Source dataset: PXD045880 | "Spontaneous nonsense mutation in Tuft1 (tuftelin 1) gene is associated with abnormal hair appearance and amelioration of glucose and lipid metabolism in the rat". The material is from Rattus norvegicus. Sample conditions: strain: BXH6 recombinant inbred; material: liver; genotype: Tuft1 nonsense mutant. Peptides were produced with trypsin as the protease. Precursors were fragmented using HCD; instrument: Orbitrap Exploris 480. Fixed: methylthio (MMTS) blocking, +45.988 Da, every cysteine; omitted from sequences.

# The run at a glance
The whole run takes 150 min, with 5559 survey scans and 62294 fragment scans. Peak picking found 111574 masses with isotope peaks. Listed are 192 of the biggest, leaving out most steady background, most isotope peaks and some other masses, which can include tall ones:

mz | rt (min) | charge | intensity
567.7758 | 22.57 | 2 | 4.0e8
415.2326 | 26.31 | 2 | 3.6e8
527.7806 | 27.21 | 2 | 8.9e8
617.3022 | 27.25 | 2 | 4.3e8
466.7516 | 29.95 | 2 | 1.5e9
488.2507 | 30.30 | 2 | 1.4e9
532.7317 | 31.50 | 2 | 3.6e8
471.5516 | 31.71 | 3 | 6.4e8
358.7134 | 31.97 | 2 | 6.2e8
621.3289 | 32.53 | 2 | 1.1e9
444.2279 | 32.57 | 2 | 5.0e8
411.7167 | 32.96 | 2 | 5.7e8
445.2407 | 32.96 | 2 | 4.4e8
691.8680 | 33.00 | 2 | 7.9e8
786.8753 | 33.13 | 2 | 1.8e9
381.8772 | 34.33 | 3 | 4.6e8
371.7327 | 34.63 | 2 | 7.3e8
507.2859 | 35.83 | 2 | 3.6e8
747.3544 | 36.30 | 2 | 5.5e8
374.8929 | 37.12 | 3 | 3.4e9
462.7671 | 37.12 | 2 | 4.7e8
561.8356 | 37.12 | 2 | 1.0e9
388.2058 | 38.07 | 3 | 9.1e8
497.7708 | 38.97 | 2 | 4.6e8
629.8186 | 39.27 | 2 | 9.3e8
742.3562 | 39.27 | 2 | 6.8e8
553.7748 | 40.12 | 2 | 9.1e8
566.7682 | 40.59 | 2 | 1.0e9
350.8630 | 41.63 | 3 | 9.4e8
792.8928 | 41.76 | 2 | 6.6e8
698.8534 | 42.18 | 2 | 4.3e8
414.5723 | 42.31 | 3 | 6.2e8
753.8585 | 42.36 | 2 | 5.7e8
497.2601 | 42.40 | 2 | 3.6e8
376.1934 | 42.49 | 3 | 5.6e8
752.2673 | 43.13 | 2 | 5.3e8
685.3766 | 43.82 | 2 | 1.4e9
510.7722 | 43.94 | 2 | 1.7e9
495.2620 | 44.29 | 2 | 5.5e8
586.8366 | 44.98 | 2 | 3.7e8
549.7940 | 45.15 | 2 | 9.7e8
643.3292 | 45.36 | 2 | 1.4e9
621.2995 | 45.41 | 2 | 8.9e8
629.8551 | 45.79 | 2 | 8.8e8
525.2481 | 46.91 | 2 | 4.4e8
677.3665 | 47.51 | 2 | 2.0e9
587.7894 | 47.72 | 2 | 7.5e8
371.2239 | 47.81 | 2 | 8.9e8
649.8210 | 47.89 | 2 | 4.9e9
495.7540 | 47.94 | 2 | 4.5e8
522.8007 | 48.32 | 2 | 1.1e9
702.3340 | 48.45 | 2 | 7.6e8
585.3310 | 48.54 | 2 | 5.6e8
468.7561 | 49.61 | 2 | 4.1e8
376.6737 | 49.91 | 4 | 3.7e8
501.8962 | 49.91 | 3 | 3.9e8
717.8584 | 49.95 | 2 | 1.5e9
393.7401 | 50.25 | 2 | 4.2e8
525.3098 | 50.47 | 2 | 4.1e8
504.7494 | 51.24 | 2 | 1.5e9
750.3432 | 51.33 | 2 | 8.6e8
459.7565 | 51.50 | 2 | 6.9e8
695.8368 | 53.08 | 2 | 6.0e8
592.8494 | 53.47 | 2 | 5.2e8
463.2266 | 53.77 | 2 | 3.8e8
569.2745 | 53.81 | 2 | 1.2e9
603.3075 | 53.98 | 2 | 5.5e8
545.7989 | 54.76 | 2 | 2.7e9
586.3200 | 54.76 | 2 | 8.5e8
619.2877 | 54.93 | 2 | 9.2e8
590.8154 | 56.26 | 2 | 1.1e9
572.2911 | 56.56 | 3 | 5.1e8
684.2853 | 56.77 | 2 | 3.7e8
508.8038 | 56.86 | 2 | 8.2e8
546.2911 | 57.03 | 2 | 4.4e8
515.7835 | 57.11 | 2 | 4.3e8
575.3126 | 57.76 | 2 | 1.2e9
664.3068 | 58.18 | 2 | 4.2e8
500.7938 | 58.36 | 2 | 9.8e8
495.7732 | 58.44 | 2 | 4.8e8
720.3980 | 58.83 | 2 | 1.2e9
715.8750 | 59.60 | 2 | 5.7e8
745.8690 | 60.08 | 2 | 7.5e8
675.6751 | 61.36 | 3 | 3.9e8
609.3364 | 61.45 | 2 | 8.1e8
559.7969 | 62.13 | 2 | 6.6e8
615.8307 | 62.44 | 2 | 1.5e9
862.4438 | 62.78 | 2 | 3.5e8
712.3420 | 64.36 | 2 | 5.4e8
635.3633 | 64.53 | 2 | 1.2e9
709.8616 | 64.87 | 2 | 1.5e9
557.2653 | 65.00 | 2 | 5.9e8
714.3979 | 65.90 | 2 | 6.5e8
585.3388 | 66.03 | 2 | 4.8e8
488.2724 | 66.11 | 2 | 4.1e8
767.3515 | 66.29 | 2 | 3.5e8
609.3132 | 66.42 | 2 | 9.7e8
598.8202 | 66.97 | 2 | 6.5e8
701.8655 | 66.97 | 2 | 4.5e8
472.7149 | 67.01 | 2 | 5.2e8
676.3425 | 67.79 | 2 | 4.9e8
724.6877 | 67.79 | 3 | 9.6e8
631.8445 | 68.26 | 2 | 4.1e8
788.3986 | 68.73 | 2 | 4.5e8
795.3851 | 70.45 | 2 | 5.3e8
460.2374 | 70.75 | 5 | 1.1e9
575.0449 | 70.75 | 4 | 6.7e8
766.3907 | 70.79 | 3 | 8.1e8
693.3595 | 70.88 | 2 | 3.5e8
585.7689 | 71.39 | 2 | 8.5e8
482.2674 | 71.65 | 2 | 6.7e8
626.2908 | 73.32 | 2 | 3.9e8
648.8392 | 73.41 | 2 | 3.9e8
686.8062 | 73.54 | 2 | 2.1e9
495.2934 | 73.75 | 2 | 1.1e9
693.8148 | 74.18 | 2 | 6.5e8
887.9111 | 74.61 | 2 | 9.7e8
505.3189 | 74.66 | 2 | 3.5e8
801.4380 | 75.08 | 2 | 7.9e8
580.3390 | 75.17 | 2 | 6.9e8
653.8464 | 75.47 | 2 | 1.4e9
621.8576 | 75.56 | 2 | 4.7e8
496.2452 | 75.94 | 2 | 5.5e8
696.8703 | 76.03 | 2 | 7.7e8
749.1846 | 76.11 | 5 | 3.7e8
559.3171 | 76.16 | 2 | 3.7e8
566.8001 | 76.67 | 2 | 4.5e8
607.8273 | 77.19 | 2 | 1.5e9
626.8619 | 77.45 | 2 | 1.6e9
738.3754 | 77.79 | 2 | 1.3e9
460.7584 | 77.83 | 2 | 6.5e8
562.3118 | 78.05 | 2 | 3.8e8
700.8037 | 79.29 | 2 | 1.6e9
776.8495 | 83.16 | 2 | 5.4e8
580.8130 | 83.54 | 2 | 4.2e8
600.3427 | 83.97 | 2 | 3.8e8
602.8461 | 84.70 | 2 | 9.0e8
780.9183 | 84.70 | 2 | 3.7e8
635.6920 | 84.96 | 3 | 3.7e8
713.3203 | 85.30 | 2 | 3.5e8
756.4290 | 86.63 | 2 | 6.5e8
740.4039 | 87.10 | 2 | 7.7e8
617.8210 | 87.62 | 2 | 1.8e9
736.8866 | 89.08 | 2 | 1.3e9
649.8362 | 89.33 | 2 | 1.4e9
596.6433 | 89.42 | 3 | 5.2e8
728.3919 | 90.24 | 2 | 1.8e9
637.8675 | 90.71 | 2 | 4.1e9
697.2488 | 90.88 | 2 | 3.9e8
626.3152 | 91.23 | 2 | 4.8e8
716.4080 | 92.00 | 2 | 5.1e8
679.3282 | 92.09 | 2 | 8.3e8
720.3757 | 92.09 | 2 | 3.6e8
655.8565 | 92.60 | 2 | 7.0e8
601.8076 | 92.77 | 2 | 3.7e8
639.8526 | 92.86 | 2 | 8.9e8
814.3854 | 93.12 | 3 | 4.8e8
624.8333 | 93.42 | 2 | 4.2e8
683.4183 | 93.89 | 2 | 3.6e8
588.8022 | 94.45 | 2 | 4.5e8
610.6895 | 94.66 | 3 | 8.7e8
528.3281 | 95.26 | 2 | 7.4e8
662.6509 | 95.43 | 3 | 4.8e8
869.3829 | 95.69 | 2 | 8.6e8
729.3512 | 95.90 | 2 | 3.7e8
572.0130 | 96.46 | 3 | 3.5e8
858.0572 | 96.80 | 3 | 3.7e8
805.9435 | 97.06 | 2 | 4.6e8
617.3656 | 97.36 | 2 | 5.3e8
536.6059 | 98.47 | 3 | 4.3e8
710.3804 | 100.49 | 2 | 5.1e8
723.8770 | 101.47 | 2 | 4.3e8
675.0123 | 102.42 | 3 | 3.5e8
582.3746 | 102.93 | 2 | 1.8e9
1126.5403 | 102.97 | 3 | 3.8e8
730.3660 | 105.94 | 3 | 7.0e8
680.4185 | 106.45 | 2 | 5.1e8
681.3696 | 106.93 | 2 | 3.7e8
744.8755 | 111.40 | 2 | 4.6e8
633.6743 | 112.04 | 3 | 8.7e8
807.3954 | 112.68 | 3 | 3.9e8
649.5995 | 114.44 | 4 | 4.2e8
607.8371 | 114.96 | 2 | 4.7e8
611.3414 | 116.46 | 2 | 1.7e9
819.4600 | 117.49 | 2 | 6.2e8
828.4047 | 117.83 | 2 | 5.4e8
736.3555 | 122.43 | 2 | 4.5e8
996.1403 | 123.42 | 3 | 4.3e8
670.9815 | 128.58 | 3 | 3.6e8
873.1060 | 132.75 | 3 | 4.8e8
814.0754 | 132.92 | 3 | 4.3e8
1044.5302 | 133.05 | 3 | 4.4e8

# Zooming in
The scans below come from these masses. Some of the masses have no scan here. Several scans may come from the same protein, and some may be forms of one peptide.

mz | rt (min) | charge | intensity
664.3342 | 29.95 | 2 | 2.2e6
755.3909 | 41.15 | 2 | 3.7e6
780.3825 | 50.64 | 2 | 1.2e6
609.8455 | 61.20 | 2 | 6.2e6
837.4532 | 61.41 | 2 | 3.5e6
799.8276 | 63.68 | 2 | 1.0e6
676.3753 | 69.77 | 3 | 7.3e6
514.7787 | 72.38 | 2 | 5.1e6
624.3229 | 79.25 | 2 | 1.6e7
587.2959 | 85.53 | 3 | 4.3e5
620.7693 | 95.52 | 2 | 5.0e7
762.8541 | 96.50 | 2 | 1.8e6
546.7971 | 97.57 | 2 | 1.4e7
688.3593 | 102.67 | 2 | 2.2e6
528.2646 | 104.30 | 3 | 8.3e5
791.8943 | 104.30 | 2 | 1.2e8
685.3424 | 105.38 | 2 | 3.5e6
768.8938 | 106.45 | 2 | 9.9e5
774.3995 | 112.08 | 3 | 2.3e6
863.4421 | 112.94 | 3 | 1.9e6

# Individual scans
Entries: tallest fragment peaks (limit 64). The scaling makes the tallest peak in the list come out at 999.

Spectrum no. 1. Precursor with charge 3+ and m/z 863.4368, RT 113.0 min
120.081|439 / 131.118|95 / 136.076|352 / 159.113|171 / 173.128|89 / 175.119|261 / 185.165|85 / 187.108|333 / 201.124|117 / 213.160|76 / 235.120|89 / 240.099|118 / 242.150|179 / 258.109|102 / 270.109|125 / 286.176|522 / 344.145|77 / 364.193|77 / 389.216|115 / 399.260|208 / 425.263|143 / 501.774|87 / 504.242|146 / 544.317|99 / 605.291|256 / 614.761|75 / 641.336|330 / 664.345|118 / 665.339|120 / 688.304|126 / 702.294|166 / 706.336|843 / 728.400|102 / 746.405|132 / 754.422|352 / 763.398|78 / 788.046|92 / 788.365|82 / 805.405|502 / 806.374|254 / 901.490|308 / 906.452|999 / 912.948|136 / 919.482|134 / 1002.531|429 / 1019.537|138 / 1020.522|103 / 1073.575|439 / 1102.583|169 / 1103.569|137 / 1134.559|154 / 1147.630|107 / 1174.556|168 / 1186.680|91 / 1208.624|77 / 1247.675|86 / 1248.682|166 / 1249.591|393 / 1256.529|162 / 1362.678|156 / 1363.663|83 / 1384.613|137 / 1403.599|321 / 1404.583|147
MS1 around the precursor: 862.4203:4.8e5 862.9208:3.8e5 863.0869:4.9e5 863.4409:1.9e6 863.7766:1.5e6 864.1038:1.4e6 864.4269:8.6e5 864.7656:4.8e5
Ions assigned: 175.12 [y1 +R], 389.22 [y3 +VD], 504.24 [y4 +D], 605.29 [y5 +T], 706.34 [y6 +T], 805.41 [y7 +V], 906.45 [y8 +T], 1019.54 [y9 +I], 1134.56 [y10 +D], 1249.59 [y11 +D], 1362.68 [y12 +I], 912.95 [y16 2+], 187.11 [b2 +SV], 286.18 [b3 +V], 399.26 [b4 +L], 544.32 [b5-H2O], 746.41 [b7-H2O], 1208.62 [b11-H2O], 159.11 [a2], 173.13 [internal TV-CO], 185.17 [internal VL-CO], 201.12 [internal TV], 213.16 [internal VL], 344.15 [internal IDD], 136.08 [imm Y]
Putative peptide: SVVLYTTPTTYIDDITVTTDVDR
Assignment confidence: 0.99
Alternatives: none
Protein: Beta-glucuronidase (Gusb, P06760)

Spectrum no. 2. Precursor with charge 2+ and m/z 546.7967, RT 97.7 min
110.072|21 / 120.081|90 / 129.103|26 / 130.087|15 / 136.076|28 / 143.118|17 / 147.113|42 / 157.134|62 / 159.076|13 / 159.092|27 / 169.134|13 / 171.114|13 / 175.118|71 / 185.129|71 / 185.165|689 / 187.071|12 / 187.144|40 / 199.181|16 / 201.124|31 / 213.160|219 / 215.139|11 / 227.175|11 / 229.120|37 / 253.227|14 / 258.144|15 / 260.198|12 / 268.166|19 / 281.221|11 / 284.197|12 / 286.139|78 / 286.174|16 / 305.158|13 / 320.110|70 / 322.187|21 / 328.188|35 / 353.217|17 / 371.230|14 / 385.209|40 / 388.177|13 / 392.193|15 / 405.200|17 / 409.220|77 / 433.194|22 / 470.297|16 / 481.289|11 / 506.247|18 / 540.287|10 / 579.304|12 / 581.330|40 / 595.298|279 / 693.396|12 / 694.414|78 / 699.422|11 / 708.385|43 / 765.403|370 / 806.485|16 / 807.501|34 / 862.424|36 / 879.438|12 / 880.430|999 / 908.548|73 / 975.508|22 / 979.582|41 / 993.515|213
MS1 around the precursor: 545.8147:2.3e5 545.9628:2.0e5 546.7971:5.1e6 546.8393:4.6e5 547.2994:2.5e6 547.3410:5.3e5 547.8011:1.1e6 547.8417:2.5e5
Ions assigned: 175.12 [y1 +R], 322.19 [y2 +F], 409.22 [y3 +S], 595.30 [y4 +W], 708.39 [y5 +L], 765.40 [y6 +G], 880.43 [y7 +D], 993.52 [y8 +L], 213.16 [b2 +VL], 328.19 [b3 +D], 385.21 [b4 +G], 305.16 [y2-NH3], 392.19 [y3-NH3], 862.42 [y7-H2O], 975.51 [y8-H2O], 185.17 [a2], 143.12 [internal GL-CO], 171.11 [internal GL], 201.12 [internal LD-CO], 229.12 [internal LD], 286.14 [internal LDG], 120.08 [imm F], 159.09 [imm W]
Putative peptide: VLDGLWSFR
Assignment confidence: 0.99
Alternatives: none
Protein: Beta-glucuronidase (Gusb, P06760)
Another precursor seems to contribute: IATLISSFLK (2+), giving 147.11 [y1], 185.13 [b2], 260.20 [y2], 286.17 [b3], 581.33 [y5], 694.41 [y6], 807.50 [y7], 908.55 [y8], 979.58 [y9]

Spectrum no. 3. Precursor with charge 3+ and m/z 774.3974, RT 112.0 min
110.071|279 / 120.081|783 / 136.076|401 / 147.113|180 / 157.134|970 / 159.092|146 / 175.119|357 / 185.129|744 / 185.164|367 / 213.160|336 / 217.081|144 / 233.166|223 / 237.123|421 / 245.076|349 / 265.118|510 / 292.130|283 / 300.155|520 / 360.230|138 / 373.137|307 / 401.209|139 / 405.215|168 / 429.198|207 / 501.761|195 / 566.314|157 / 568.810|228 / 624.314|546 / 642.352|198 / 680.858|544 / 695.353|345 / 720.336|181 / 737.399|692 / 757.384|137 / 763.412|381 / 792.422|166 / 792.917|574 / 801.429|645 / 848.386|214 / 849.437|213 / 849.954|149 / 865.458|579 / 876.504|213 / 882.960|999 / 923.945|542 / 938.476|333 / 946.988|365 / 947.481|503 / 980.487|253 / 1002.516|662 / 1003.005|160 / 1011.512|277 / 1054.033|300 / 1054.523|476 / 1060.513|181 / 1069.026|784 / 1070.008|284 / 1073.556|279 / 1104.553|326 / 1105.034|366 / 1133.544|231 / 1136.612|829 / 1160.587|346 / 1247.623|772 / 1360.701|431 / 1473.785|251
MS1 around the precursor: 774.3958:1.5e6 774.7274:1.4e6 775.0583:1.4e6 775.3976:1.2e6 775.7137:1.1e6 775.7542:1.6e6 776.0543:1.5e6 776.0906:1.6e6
Ions assigned: 175.12 [y1 +R], 566.31 [y4 +MFL], 695.35 [y5 +E], 865.46 [y7 +AV], 1002.52 [y8 +H], 501.76 [y8 2+], 1073.56 [y9 +A], 1160.59 [y10 +S], 1247.62 [y11 +S], 624.31 [y11 2+], 1360.70 [y12 +L], 680.86 [y12 2+], 1473.79 [y13 +L], 737.40 [y13 2+], 801.43 [y14 2+ +Q], 882.96 [y15 2+ +Y], 946.99 [y16 2+ +Q], 1011.51 [y17 2+ +E], 1069.03 [y18 2+ +D], 1104.55 [y19 2+ +A], 185.13 [b2 +LA], 300.16 [b3 +D], 429.20 [b4 +E], 848.39 [b7 +QYQ], 792.42 [y14-H2O 2+], 792.92 [y14-NH3 2+], 938.48 [y16-NH3 2+], 1003.01 [y17-NH3 2+], 1060.51 [y18-NH3 2+], 720.34 [b13-NH3 2+], 157.13 [a2], 217.08 [internal DE-CO], 245.08 [internal DE], 292.13 [internal QY], 373.14 [internal DEQ], 405.22 [internal YQL], 110.07 [imm H], 120.08 [imm F], 136.08 [imm Y]
Putative peptide: LADEQYQLLSSAHAVEMFLR
Assignment confidence: 0.99
Alternatives: none
Protein: Spectrin alpha chain, erythrocytic 1 (Spta1, D4A678)

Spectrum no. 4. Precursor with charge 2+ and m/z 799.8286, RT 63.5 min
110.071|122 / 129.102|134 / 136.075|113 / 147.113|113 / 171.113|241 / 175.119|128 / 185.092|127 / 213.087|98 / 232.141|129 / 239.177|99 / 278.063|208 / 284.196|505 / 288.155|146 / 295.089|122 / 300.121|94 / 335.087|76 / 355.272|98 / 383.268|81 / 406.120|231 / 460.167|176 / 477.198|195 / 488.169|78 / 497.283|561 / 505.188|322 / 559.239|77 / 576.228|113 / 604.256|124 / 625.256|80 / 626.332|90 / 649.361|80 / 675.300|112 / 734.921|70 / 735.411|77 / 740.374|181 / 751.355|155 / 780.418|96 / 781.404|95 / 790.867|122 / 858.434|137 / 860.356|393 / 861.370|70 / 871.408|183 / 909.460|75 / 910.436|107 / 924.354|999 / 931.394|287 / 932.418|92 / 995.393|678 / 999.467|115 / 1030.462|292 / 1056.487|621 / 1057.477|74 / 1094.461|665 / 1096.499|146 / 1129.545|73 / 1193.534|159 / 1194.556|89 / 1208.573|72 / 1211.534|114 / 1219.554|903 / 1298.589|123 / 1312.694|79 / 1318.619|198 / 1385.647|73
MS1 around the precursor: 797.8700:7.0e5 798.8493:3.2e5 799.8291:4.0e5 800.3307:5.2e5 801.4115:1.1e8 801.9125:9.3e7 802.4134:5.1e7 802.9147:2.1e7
Ions assigned: 175.12 [y1 +R], 232.14 [y2 +G], 924.35 [y8], 995.39 [y9 +A], 1094.46 [y10 +V], 1193.53 [y11 +V], 278.06 [b3 +AGC], 406.12 [b4 +Q], 505.19 [b5 +V], 604.26 [b6 +V], 675.30 [b7 +A], 860.36 [y8-CH4SO], 931.39 [y9-CH4SO], 1030.46 [y10-CH4SO], 477.20 [a5], 300.12 [internal PSD], 335.09 [internal GCQ]
Putative peptide: AGCQVVAPSDM[+15.9949]MDGR
Assignment confidence: 0.50
Alternatives: AGCQVVAPSDMM[+15.9949]DGR [0.50]
The fragments leave the site open.
Protein: Delta-aminolevulinic acid dehydratase (Alad, P06214)

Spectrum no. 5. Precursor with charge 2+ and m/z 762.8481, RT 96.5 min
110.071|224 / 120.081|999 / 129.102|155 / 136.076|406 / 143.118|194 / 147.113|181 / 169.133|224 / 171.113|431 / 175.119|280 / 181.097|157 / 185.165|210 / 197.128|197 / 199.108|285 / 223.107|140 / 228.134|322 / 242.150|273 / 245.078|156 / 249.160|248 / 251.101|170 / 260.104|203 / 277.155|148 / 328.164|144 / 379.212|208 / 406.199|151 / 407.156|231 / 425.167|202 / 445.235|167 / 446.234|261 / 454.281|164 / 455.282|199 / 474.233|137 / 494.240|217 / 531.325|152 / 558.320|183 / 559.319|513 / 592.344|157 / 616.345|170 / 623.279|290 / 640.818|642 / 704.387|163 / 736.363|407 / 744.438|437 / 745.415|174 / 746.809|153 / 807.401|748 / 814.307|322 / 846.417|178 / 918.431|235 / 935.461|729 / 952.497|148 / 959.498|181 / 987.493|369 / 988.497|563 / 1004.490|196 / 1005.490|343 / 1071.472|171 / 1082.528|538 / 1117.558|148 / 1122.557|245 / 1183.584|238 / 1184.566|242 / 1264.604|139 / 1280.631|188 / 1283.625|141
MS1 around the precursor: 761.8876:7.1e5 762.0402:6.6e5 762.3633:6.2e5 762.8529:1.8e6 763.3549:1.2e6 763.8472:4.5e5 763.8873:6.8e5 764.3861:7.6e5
Ions assigned: 175.12 [y1 +R], 379.21 [y3 +FG], 494.24 [y4 +D], 623.28 [y5 +E], 736.36 [y6 +L], 807.40 [y7 +A], 935.46 [y8 +Q], 1082.53 [y9 +F], 1183.58 [y10 +T], 1280.63 [y11 +P], 640.82 [y11 2+], 245.08 [b2 +ED], 918.43 [y8-NH3], 425.17 [b4-H2O], 474.23 [internal PTFQ], 120.08 [imm F]
Putative peptide: EDPTFQALEDFGR
Assignment confidence: 0.90
Alternatives: none
Protein: Spectrin alpha chain, erythrocytic 1 (Spta1, D4A678)

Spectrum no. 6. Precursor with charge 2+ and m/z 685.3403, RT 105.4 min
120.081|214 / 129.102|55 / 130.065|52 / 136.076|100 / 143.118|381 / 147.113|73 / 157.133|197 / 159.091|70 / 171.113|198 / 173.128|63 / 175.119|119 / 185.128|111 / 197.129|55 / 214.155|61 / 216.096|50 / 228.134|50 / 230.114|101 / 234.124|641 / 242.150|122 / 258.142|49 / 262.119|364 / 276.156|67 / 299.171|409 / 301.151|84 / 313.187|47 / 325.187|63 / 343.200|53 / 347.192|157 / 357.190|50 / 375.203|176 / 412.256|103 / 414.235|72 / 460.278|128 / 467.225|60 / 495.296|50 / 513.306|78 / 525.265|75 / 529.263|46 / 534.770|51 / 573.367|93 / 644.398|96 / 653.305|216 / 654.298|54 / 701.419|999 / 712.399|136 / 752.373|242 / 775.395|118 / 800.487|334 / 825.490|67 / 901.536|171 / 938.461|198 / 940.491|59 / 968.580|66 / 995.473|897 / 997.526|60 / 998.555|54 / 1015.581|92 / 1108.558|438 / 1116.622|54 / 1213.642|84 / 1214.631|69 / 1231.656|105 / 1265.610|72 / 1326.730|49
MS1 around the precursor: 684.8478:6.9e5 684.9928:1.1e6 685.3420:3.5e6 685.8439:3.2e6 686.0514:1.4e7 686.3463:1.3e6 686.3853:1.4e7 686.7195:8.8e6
Ions assigned: 175.12 [y1 +R], 467.23 [y3 +YE], 653.31 [y4 +W], 752.37 [y5 +V], 995.47 [y7 +GW], 1108.56 [y8 +I], 262.12 [b2 +NF], 375.20 [b3 +I], 357.19 [b3-H2O], 234.12 [a2], 120.08 [imm F], 136.08 [imm Y], 159.09 [imm W]
Putative peptide: NFIGWVWYER
Assignment confidence: 0.99
Alternatives: none
Protein: Beta-glucuronidase (Gusb, P06760)

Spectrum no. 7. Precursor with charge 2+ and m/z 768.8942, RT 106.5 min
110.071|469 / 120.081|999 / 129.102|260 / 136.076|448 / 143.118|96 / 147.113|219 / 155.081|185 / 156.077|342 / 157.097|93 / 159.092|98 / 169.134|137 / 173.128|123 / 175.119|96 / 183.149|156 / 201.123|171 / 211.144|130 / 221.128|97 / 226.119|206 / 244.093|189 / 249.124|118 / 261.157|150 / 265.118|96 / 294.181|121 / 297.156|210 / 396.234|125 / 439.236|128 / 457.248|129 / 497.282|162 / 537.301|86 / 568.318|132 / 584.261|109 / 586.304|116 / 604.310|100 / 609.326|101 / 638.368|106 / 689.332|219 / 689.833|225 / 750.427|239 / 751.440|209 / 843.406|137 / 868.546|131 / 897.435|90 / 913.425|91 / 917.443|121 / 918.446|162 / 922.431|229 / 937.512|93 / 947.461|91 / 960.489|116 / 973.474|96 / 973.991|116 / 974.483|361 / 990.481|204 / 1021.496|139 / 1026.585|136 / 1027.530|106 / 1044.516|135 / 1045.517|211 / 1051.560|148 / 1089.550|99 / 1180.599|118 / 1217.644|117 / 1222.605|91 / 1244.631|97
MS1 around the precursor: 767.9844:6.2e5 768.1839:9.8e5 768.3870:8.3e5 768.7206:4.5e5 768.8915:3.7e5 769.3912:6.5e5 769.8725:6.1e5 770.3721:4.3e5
Ions assigned: 147.11 [y1 +K], 261.16 [y2 +N], 537.30 [y4 +YL], 751.44 [y6 +LT], 937.51 [y7 +W], 1051.56 [y8 +N], 1180.60 [y9 +E], 244.09 [b2 +EN], 129.10 [y1-H2O], 136.08 [imm Y], 159.09 [imm W]
Putative peptide: ENLENWLTYLNK
Assignment confidence: 0.99
Alternatives: none
Protein: Guanine nucleotide-binding protein-like 3 (Gnl3, Q811S9)

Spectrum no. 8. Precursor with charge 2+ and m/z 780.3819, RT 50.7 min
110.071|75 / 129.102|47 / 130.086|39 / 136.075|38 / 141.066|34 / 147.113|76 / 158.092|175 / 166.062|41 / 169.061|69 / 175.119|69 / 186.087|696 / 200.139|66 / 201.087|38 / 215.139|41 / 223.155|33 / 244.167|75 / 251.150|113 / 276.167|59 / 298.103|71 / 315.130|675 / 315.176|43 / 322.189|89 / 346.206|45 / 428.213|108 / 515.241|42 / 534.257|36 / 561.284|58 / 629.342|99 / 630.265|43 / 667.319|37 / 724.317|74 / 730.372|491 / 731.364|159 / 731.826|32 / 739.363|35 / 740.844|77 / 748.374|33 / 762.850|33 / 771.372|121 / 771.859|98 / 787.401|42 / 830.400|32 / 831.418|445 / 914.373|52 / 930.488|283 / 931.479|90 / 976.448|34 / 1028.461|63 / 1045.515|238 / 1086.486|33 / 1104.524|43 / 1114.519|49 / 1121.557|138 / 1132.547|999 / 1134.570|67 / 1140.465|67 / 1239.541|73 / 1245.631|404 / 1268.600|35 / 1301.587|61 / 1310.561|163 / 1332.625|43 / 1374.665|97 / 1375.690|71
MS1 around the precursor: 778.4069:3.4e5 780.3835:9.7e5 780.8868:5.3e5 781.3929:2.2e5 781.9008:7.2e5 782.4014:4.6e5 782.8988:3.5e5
Ions assigned: 175.12 [y1 +R], 276.17 [y2 +T], 534.26 [y4 +EE], 730.37 [y6 +PV], 831.42 [y7 +T], 930.49 [y8 +V], 1045.52 [y9 +D], 1132.55 [y10 +S], 1245.63 [y11 +I], 1374.67 [y12 +E], 186.09 [b2 +NA], 315.13 [b3 +E], 428.21 [b4 +I], 515.24 [b5 +S], 630.27 [b6 +D], 169.06 [b2-NH3], 298.10 [b3-NH3], 158.09 [a2], 771.37 [p-H2O 2+], 771.86 [p-NH3 2+], 201.09 [internal AE]
Putative peptide: NAEISDVTPVEETR
Assignment confidence: 0.99
Alternatives: none
Protein: Guanine nucleotide-binding protein-like 3 (Gnl3, Q811S9)

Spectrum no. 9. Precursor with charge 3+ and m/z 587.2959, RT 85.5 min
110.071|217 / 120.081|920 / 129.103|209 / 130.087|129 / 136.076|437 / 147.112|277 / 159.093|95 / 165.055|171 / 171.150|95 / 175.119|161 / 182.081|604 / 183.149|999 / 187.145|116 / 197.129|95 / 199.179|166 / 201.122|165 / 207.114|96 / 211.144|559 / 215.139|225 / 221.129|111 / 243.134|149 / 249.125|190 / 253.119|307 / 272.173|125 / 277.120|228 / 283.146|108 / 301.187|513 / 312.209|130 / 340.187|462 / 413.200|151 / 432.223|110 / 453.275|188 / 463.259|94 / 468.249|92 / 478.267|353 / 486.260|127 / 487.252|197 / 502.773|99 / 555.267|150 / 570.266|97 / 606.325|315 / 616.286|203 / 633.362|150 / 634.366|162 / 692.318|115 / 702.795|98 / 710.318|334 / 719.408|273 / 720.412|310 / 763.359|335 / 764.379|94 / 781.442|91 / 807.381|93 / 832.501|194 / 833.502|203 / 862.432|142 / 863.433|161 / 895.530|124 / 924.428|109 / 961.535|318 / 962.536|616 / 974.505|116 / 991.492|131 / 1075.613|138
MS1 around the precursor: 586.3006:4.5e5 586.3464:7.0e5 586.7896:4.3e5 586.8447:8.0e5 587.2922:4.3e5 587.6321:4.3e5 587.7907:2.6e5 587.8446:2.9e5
Ions assigned: 147.11 [y1 +K], 301.19 [y3 +PG], 487.25 [y5 +GE], 616.29 [y6 +E], 763.36 [y7 +F], 862.43 [y8 +V], 991.49 [y9 +E], 486.26 [b5], 130.09 [y1-NH3], 413.20 [y4-NH3], 468.25 [b5-H2O], 129.10 [a2], 120.08 [imm F]
Putative peptide: VGDTIPSVEVFEGEPGK
Assignment confidence: 0.99
Alternatives: none
Protein: Peroxiredoxin-5, mitochondrial (Prdx5, Q9R063)

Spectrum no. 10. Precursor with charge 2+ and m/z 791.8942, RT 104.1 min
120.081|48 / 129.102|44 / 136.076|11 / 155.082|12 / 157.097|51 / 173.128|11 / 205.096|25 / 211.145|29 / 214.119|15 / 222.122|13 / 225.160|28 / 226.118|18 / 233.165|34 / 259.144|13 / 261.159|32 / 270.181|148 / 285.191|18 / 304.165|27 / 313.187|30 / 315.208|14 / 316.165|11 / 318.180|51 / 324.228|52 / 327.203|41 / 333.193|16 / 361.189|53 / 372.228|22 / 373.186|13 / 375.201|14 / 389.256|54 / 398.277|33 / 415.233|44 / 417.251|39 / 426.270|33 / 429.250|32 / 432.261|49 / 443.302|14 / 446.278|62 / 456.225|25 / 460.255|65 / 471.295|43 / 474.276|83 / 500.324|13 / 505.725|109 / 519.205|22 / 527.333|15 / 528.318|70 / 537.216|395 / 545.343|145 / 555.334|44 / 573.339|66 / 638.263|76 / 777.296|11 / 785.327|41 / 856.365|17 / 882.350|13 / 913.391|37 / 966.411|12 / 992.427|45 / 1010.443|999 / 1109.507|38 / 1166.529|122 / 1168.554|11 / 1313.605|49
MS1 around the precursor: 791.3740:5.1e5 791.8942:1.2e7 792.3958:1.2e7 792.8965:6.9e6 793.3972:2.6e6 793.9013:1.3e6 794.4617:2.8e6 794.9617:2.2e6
Ions assigned: 537.22 [y5], 638.26 [y6 +T], 785.33 [y7 +F], 856.37 [y8 +A], 913.39 [y9 +G], 1010.44 [y10 +P], 505.73 [y10 2+], 1109.51 [y11 +V], 1166.53 [y12 +G], 1313.61 [y13 +F], 157.10 [b2 +GV], 270.18 [b3 +L], 417.25 [b4 +F], 474.28 [b5 +G], 573.34 [b6 +V], 519.21 [y5-H2O], 992.43 [y10-H2O], 555.33 [b6-H2O], 129.10 [a2], 389.26 [a4], 446.28 [a5], 545.34 [a6], 155.08 [internal PG], 205.10 [internal FG], 226.12 [internal PGA], 233.17 [internal LF-CO], 261.16 [internal LF], 304.17 [internal FGV], 318.18 [internal LFG], 373.19 [internal PGAF], 120.08 [imm F]
Putative peptide: GVLFGVPGAFTPGCSK
Assignment confidence: 0.99
Alternatives: none
Protein: Peroxiredoxin-5, mitochondrial (Prdx5, Q9R063)

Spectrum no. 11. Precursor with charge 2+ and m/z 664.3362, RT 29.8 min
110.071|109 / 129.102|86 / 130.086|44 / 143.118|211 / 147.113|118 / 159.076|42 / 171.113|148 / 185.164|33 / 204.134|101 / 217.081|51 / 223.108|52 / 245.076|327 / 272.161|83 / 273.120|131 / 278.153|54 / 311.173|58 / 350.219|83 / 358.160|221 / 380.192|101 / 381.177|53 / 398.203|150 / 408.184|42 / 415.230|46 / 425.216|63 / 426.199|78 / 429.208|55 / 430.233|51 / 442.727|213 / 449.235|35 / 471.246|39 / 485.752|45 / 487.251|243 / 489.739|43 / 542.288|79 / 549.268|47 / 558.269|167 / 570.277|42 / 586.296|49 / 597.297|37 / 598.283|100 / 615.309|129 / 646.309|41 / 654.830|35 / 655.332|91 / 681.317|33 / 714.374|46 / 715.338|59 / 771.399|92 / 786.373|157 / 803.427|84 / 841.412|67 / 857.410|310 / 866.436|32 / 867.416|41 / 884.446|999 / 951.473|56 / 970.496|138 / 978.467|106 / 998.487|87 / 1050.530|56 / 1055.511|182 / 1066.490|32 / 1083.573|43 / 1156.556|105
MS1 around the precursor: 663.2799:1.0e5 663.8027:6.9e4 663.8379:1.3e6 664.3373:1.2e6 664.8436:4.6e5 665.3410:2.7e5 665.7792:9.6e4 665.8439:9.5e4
Ions assigned: 147.11 [y1 +K], 449.24 [y4 +SQS], 586.30 [y5 +H], 715.34 [y6 +E], 786.37 [y7 +A], 857.41 [y8 +A], 429.21 [y8 2+], 970.50 [y9 +L], 485.75 [y9 2+], 1083.57 [y10 +L], 245.08 [b2 +DE], 358.16 [b3 +L], 471.25 [b4 +L], 542.29 [b5 +A], 129.10 [y1-H2O], 130.09 [y1-NH3], 217.08 [a2], 110.07 [imm H]
Putative peptide: DELLAAEHSQSK
Assignment confidence: 0.90
Alternatives: none
Protein: Spectrin alpha chain, erythrocytic 1 (Spta1, D4A678)
Another precursor seems to contribute: IVHHTSFEVMK (2+), giving 278.15 [y2], 350.22 [b3], 841.41 [y7], 951.47 [b8], 978.47 [y8], 1050.53 [b9]

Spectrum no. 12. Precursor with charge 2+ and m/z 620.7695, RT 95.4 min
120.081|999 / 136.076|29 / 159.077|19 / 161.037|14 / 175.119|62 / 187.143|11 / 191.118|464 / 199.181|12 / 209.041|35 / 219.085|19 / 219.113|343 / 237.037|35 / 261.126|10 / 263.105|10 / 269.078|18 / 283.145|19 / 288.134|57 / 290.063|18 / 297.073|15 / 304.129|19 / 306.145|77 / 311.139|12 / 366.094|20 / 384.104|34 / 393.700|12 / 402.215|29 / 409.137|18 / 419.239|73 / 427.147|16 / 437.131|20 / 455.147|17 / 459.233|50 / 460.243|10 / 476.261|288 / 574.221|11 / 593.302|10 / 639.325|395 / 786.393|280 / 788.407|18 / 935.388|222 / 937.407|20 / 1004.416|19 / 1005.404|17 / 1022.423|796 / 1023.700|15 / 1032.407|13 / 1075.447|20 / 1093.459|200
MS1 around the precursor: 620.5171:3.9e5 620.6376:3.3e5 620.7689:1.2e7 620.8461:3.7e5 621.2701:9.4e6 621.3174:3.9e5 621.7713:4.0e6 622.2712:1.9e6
Ions assigned: 175.12 [y1 +R], 419.24 [y3 +PF], 476.26 [y4 +G], 639.33 [y5 +Y], 786.39 [y6 +F], 393.70 [y6 2+], 935.39 [y7 +C], 1022.42 [y8 +S], 1093.46 [y9 +A], 219.11 [b2 +FA], 306.15 [b3 +S], 402.22 [y3-NH3], 459.23 [y4-NH3], 1004.42 [y8-H2O], 1005.40 [y8-NH3], 1075.45 [y9-H2O], 288.13 [b3-H2O], 437.13 [b4-H2O], 191.12 [a2], 159.08 [internal AS], 209.04 [internal SC-CO], 237.04 [internal SC], 269.08 [internal CF-CO], 283.15 [internal FY-CO], 297.07 [internal CF], 311.14 [internal FY], 366.09 [internal SCF-H2O], 384.10 [internal SCF], 120.08 [imm F], 136.08 [imm Y]
Putative peptide: FASCFYGPFR
Assignment confidence: 0.99
Alternatives: none
Protein: Delta-aminolevulinic acid dehydratase (Alad, P06214)

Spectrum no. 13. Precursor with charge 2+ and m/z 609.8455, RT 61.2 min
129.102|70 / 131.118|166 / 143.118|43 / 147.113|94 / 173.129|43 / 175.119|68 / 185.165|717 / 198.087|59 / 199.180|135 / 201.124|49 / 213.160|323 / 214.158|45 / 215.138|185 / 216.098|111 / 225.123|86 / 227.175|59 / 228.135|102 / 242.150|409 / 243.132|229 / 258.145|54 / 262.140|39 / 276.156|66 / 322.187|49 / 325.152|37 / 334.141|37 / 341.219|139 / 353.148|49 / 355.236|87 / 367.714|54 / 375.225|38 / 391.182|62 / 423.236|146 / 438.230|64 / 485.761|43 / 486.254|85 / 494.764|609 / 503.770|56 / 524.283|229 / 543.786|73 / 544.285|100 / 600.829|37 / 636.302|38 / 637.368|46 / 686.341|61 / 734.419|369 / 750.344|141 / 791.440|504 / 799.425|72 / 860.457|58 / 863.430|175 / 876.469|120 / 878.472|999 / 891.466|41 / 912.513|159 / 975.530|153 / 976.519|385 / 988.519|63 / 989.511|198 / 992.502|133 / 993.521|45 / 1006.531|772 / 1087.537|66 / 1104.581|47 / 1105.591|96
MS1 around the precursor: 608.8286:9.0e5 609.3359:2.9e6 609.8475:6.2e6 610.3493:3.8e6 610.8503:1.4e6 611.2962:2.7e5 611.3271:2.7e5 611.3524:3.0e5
Ions assigned: 175.12 [y1 +R], 322.19 [y2 +F], 423.24 [y3 +T], 524.28 [y4 +T], 637.37 [y5 +L], 734.42 [y6 +P], 367.71 [y6 2+], 791.44 [y7 +G], 878.47 [y8 +S], 1006.53 [y9 +Q], 503.77 [y9 2+], 1105.59 [y10 +V], 213.16 [b2 +LV], 341.22 [b3 +Q], 860.46 [y8-H2O], 988.52 [y9-H2O], 989.51 [y9-NH3], 494.76 [y9-H2O 2+], 185.17 [a2], 198.09 [internal QS-H2O], 215.14 [internal LT], 216.10 [internal QS], 228.14 [internal VQ]
Putative peptide: LVQSGPLTTFR
Assignment confidence: 0.99
Alternatives: none
Protein: Beta-glucuronidase (Gusb, P06760)

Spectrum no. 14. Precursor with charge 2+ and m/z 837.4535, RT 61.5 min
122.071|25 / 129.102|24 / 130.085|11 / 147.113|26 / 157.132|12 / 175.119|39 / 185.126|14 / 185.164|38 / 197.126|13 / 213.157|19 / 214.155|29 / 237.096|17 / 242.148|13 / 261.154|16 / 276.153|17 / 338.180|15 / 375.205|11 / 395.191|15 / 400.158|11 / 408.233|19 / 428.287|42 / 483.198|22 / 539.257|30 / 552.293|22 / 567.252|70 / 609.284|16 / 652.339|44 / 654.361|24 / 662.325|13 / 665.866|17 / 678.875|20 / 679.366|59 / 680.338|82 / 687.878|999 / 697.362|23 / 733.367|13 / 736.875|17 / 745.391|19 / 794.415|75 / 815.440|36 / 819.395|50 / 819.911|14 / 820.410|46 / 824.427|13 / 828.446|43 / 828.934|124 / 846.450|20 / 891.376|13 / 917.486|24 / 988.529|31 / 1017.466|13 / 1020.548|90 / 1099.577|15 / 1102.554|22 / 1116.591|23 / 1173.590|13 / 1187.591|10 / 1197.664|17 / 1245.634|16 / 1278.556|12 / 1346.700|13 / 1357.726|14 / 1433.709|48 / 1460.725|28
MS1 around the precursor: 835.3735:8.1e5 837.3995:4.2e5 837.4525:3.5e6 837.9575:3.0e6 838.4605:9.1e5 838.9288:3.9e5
Ions assigned: 175.12 [y1 +R], 824.43 [y7], 1020.55 [y9 +PV], 687.88 [y12 2+ +PTR], 745.39 [y13 2+ +D], 185.13 [b2 +AL], 654.36 [b6], 1197.66 [b11], 1357.73 [y12-NH3], 678.88 [y12-H2O 2+], 679.37 [y12-NH3 2+], 736.88 [y13-NH3 2+], 157.13 [a2], 828.45 [p-H2O 2+], 828.93 [p-NH3 2+], 197.13 [internal PV]
Putative peptide: ALDPTRPVTFVSNTR
Assignment confidence: 0.90
Alternatives: none
Protein: Beta-glucuronidase (Gusb, P06760)

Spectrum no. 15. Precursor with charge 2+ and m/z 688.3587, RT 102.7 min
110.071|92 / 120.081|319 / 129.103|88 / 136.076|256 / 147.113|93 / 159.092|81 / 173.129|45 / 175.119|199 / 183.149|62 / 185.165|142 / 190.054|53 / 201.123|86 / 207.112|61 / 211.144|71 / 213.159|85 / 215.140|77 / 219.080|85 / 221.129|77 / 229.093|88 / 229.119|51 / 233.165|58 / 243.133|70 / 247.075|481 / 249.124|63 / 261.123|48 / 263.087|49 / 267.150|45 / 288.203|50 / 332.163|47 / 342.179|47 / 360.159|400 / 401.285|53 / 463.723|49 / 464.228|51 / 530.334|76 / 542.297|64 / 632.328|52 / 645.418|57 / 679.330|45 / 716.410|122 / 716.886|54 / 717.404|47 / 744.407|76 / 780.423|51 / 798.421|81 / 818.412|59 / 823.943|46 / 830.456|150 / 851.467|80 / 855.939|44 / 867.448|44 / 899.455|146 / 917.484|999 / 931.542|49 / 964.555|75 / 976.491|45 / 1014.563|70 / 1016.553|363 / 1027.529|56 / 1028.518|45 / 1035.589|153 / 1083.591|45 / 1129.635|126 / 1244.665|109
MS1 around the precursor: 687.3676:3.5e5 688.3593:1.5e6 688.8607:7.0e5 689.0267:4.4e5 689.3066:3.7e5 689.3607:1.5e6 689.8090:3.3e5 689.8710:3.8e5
Ions assigned: 175.12 [y1 +R], 288.20 [y2 +I], 401.29 [y3 +L], 530.33 [y4 +E], 716.41 [y5 +W], 830.46 [y6 +N], 917.48 [y7 +S], 1016.55 [y8 +V], 1129.64 [y9 +L], 1244.67 [y10 +D], 247.08 [b2 +MD], 360.16 [b3 +L], 219.08 [a2], 332.16 [a3], 185.17 [internal LV-CO], 201.12 [internal DL-CO], 213.16 [internal LV], 215.14 [internal EL-CO], 229.12 [internal DL], 243.13 [internal EL], 542.30 [internal WELI], 159.09 [imm W]
Putative peptide: MDLVSNWELIR
Assignment confidence: 0.99
Alternatives: none
Protein: Spectrin alpha chain, erythrocytic 1 (Spta1, D4A678)

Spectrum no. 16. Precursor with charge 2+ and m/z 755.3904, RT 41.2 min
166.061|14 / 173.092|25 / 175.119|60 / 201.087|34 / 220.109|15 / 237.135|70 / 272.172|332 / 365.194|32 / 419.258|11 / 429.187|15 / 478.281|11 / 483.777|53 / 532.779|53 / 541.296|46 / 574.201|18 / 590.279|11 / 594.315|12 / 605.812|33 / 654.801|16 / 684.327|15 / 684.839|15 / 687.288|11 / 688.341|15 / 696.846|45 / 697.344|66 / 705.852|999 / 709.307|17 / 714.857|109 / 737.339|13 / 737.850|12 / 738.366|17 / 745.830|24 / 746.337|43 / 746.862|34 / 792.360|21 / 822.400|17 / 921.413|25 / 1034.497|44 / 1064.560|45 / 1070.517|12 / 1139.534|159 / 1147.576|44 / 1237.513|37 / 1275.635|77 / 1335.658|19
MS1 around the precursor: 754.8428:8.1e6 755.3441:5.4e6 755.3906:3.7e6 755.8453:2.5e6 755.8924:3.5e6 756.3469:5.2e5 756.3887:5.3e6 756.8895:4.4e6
Ions assigned: 175.12 [y1 +R], 541.30 [y9 2+], 429.19 [b4], 1335.66 [b12], 1064.56 [y9-NH3], 532.78 [y9-NH3 2+], 746.86 [p-NH3 2+]
Putative peptide: WGGQPPSRPFPQR
Assignment confidence: 0.60
Alternatives: none
Protein: Asialoglycoprotein receptor 2 (Asgr2, P08290), if the peptide is right

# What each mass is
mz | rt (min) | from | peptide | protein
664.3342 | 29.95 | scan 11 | DELLAAEHSQSK | Spta1
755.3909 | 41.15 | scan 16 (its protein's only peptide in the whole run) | WGGQPPSRPFPQR (uncertain) | Asgr2, if the peptide is right (rests on one peptide)
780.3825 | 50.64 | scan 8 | NAEISDVTPVEETR | Gnl3
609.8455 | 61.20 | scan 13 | LVQSGPLTTFR | Gusb
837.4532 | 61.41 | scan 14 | ALDPTRPVTFVSNTR | Gusb
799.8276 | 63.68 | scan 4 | AGCQVVAPSDM[+15.9949]MDGR (site uncertain) | Alad
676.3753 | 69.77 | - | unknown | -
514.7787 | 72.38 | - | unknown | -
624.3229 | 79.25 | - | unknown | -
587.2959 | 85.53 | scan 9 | VGDTIPSVEVFEGEPGK | Prdx5
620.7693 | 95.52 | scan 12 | FASCFYGPFR | Alad
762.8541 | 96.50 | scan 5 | EDPTFQALEDFGR | Spta1
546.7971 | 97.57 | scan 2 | VLDGLWSFR | Gusb
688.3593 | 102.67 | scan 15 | MDLVSNWELIR | Spta1
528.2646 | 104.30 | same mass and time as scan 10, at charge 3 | GVLFGVPGAFTPGCSK | Prdx5
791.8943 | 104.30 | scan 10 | GVLFGVPGAFTPGCSK | Prdx5
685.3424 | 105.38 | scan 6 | NFIGWVWYER | Gusb
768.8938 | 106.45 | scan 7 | ENLENWLTYLNK | Gnl3
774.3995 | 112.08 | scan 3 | LADEQYQLLSSAHAVEMFLR | Spta1
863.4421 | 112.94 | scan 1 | SVVLYTTPTTYIDDITVTTDVDR | Gusb

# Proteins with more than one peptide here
- Scans 1, 2, 6, 13 and 14: 5 peptides of Beta-glucuronidase (Gusb, P06760). These scans cover residues 40-48, 94-103, 156-166, 216-238 and 468-482 of its 648 residues.
- Scans 3, 5, 11 and 15: 4 peptides of Spectrin alpha chain, erythrocytic 1 (Spta1, D4A678). These scans cover residues 344-354, 1169-1188, 1339-1351 and 1989-2000 of its 2415 residues.
- Scans 4 and 12: 2 peptides of Delta-aminolevulinic acid dehydratase (Alad, P06214). These scans cover residues 160-174 and 200-209 of its 330 residues.
- Scans 7 and 8: 2 peptides of Guanine nucleotide-binding protein-like 3 (Gnl3, Q811S9). These scans cover residues 184-195 and 489-502 of its 538 residues.
- Scans 9 and 10: 2 peptides of Peroxiredoxin-5, mitochondrial (Prdx5, Q9R063). These scans cover residues 57-73 and 86-101 of its 213 residues.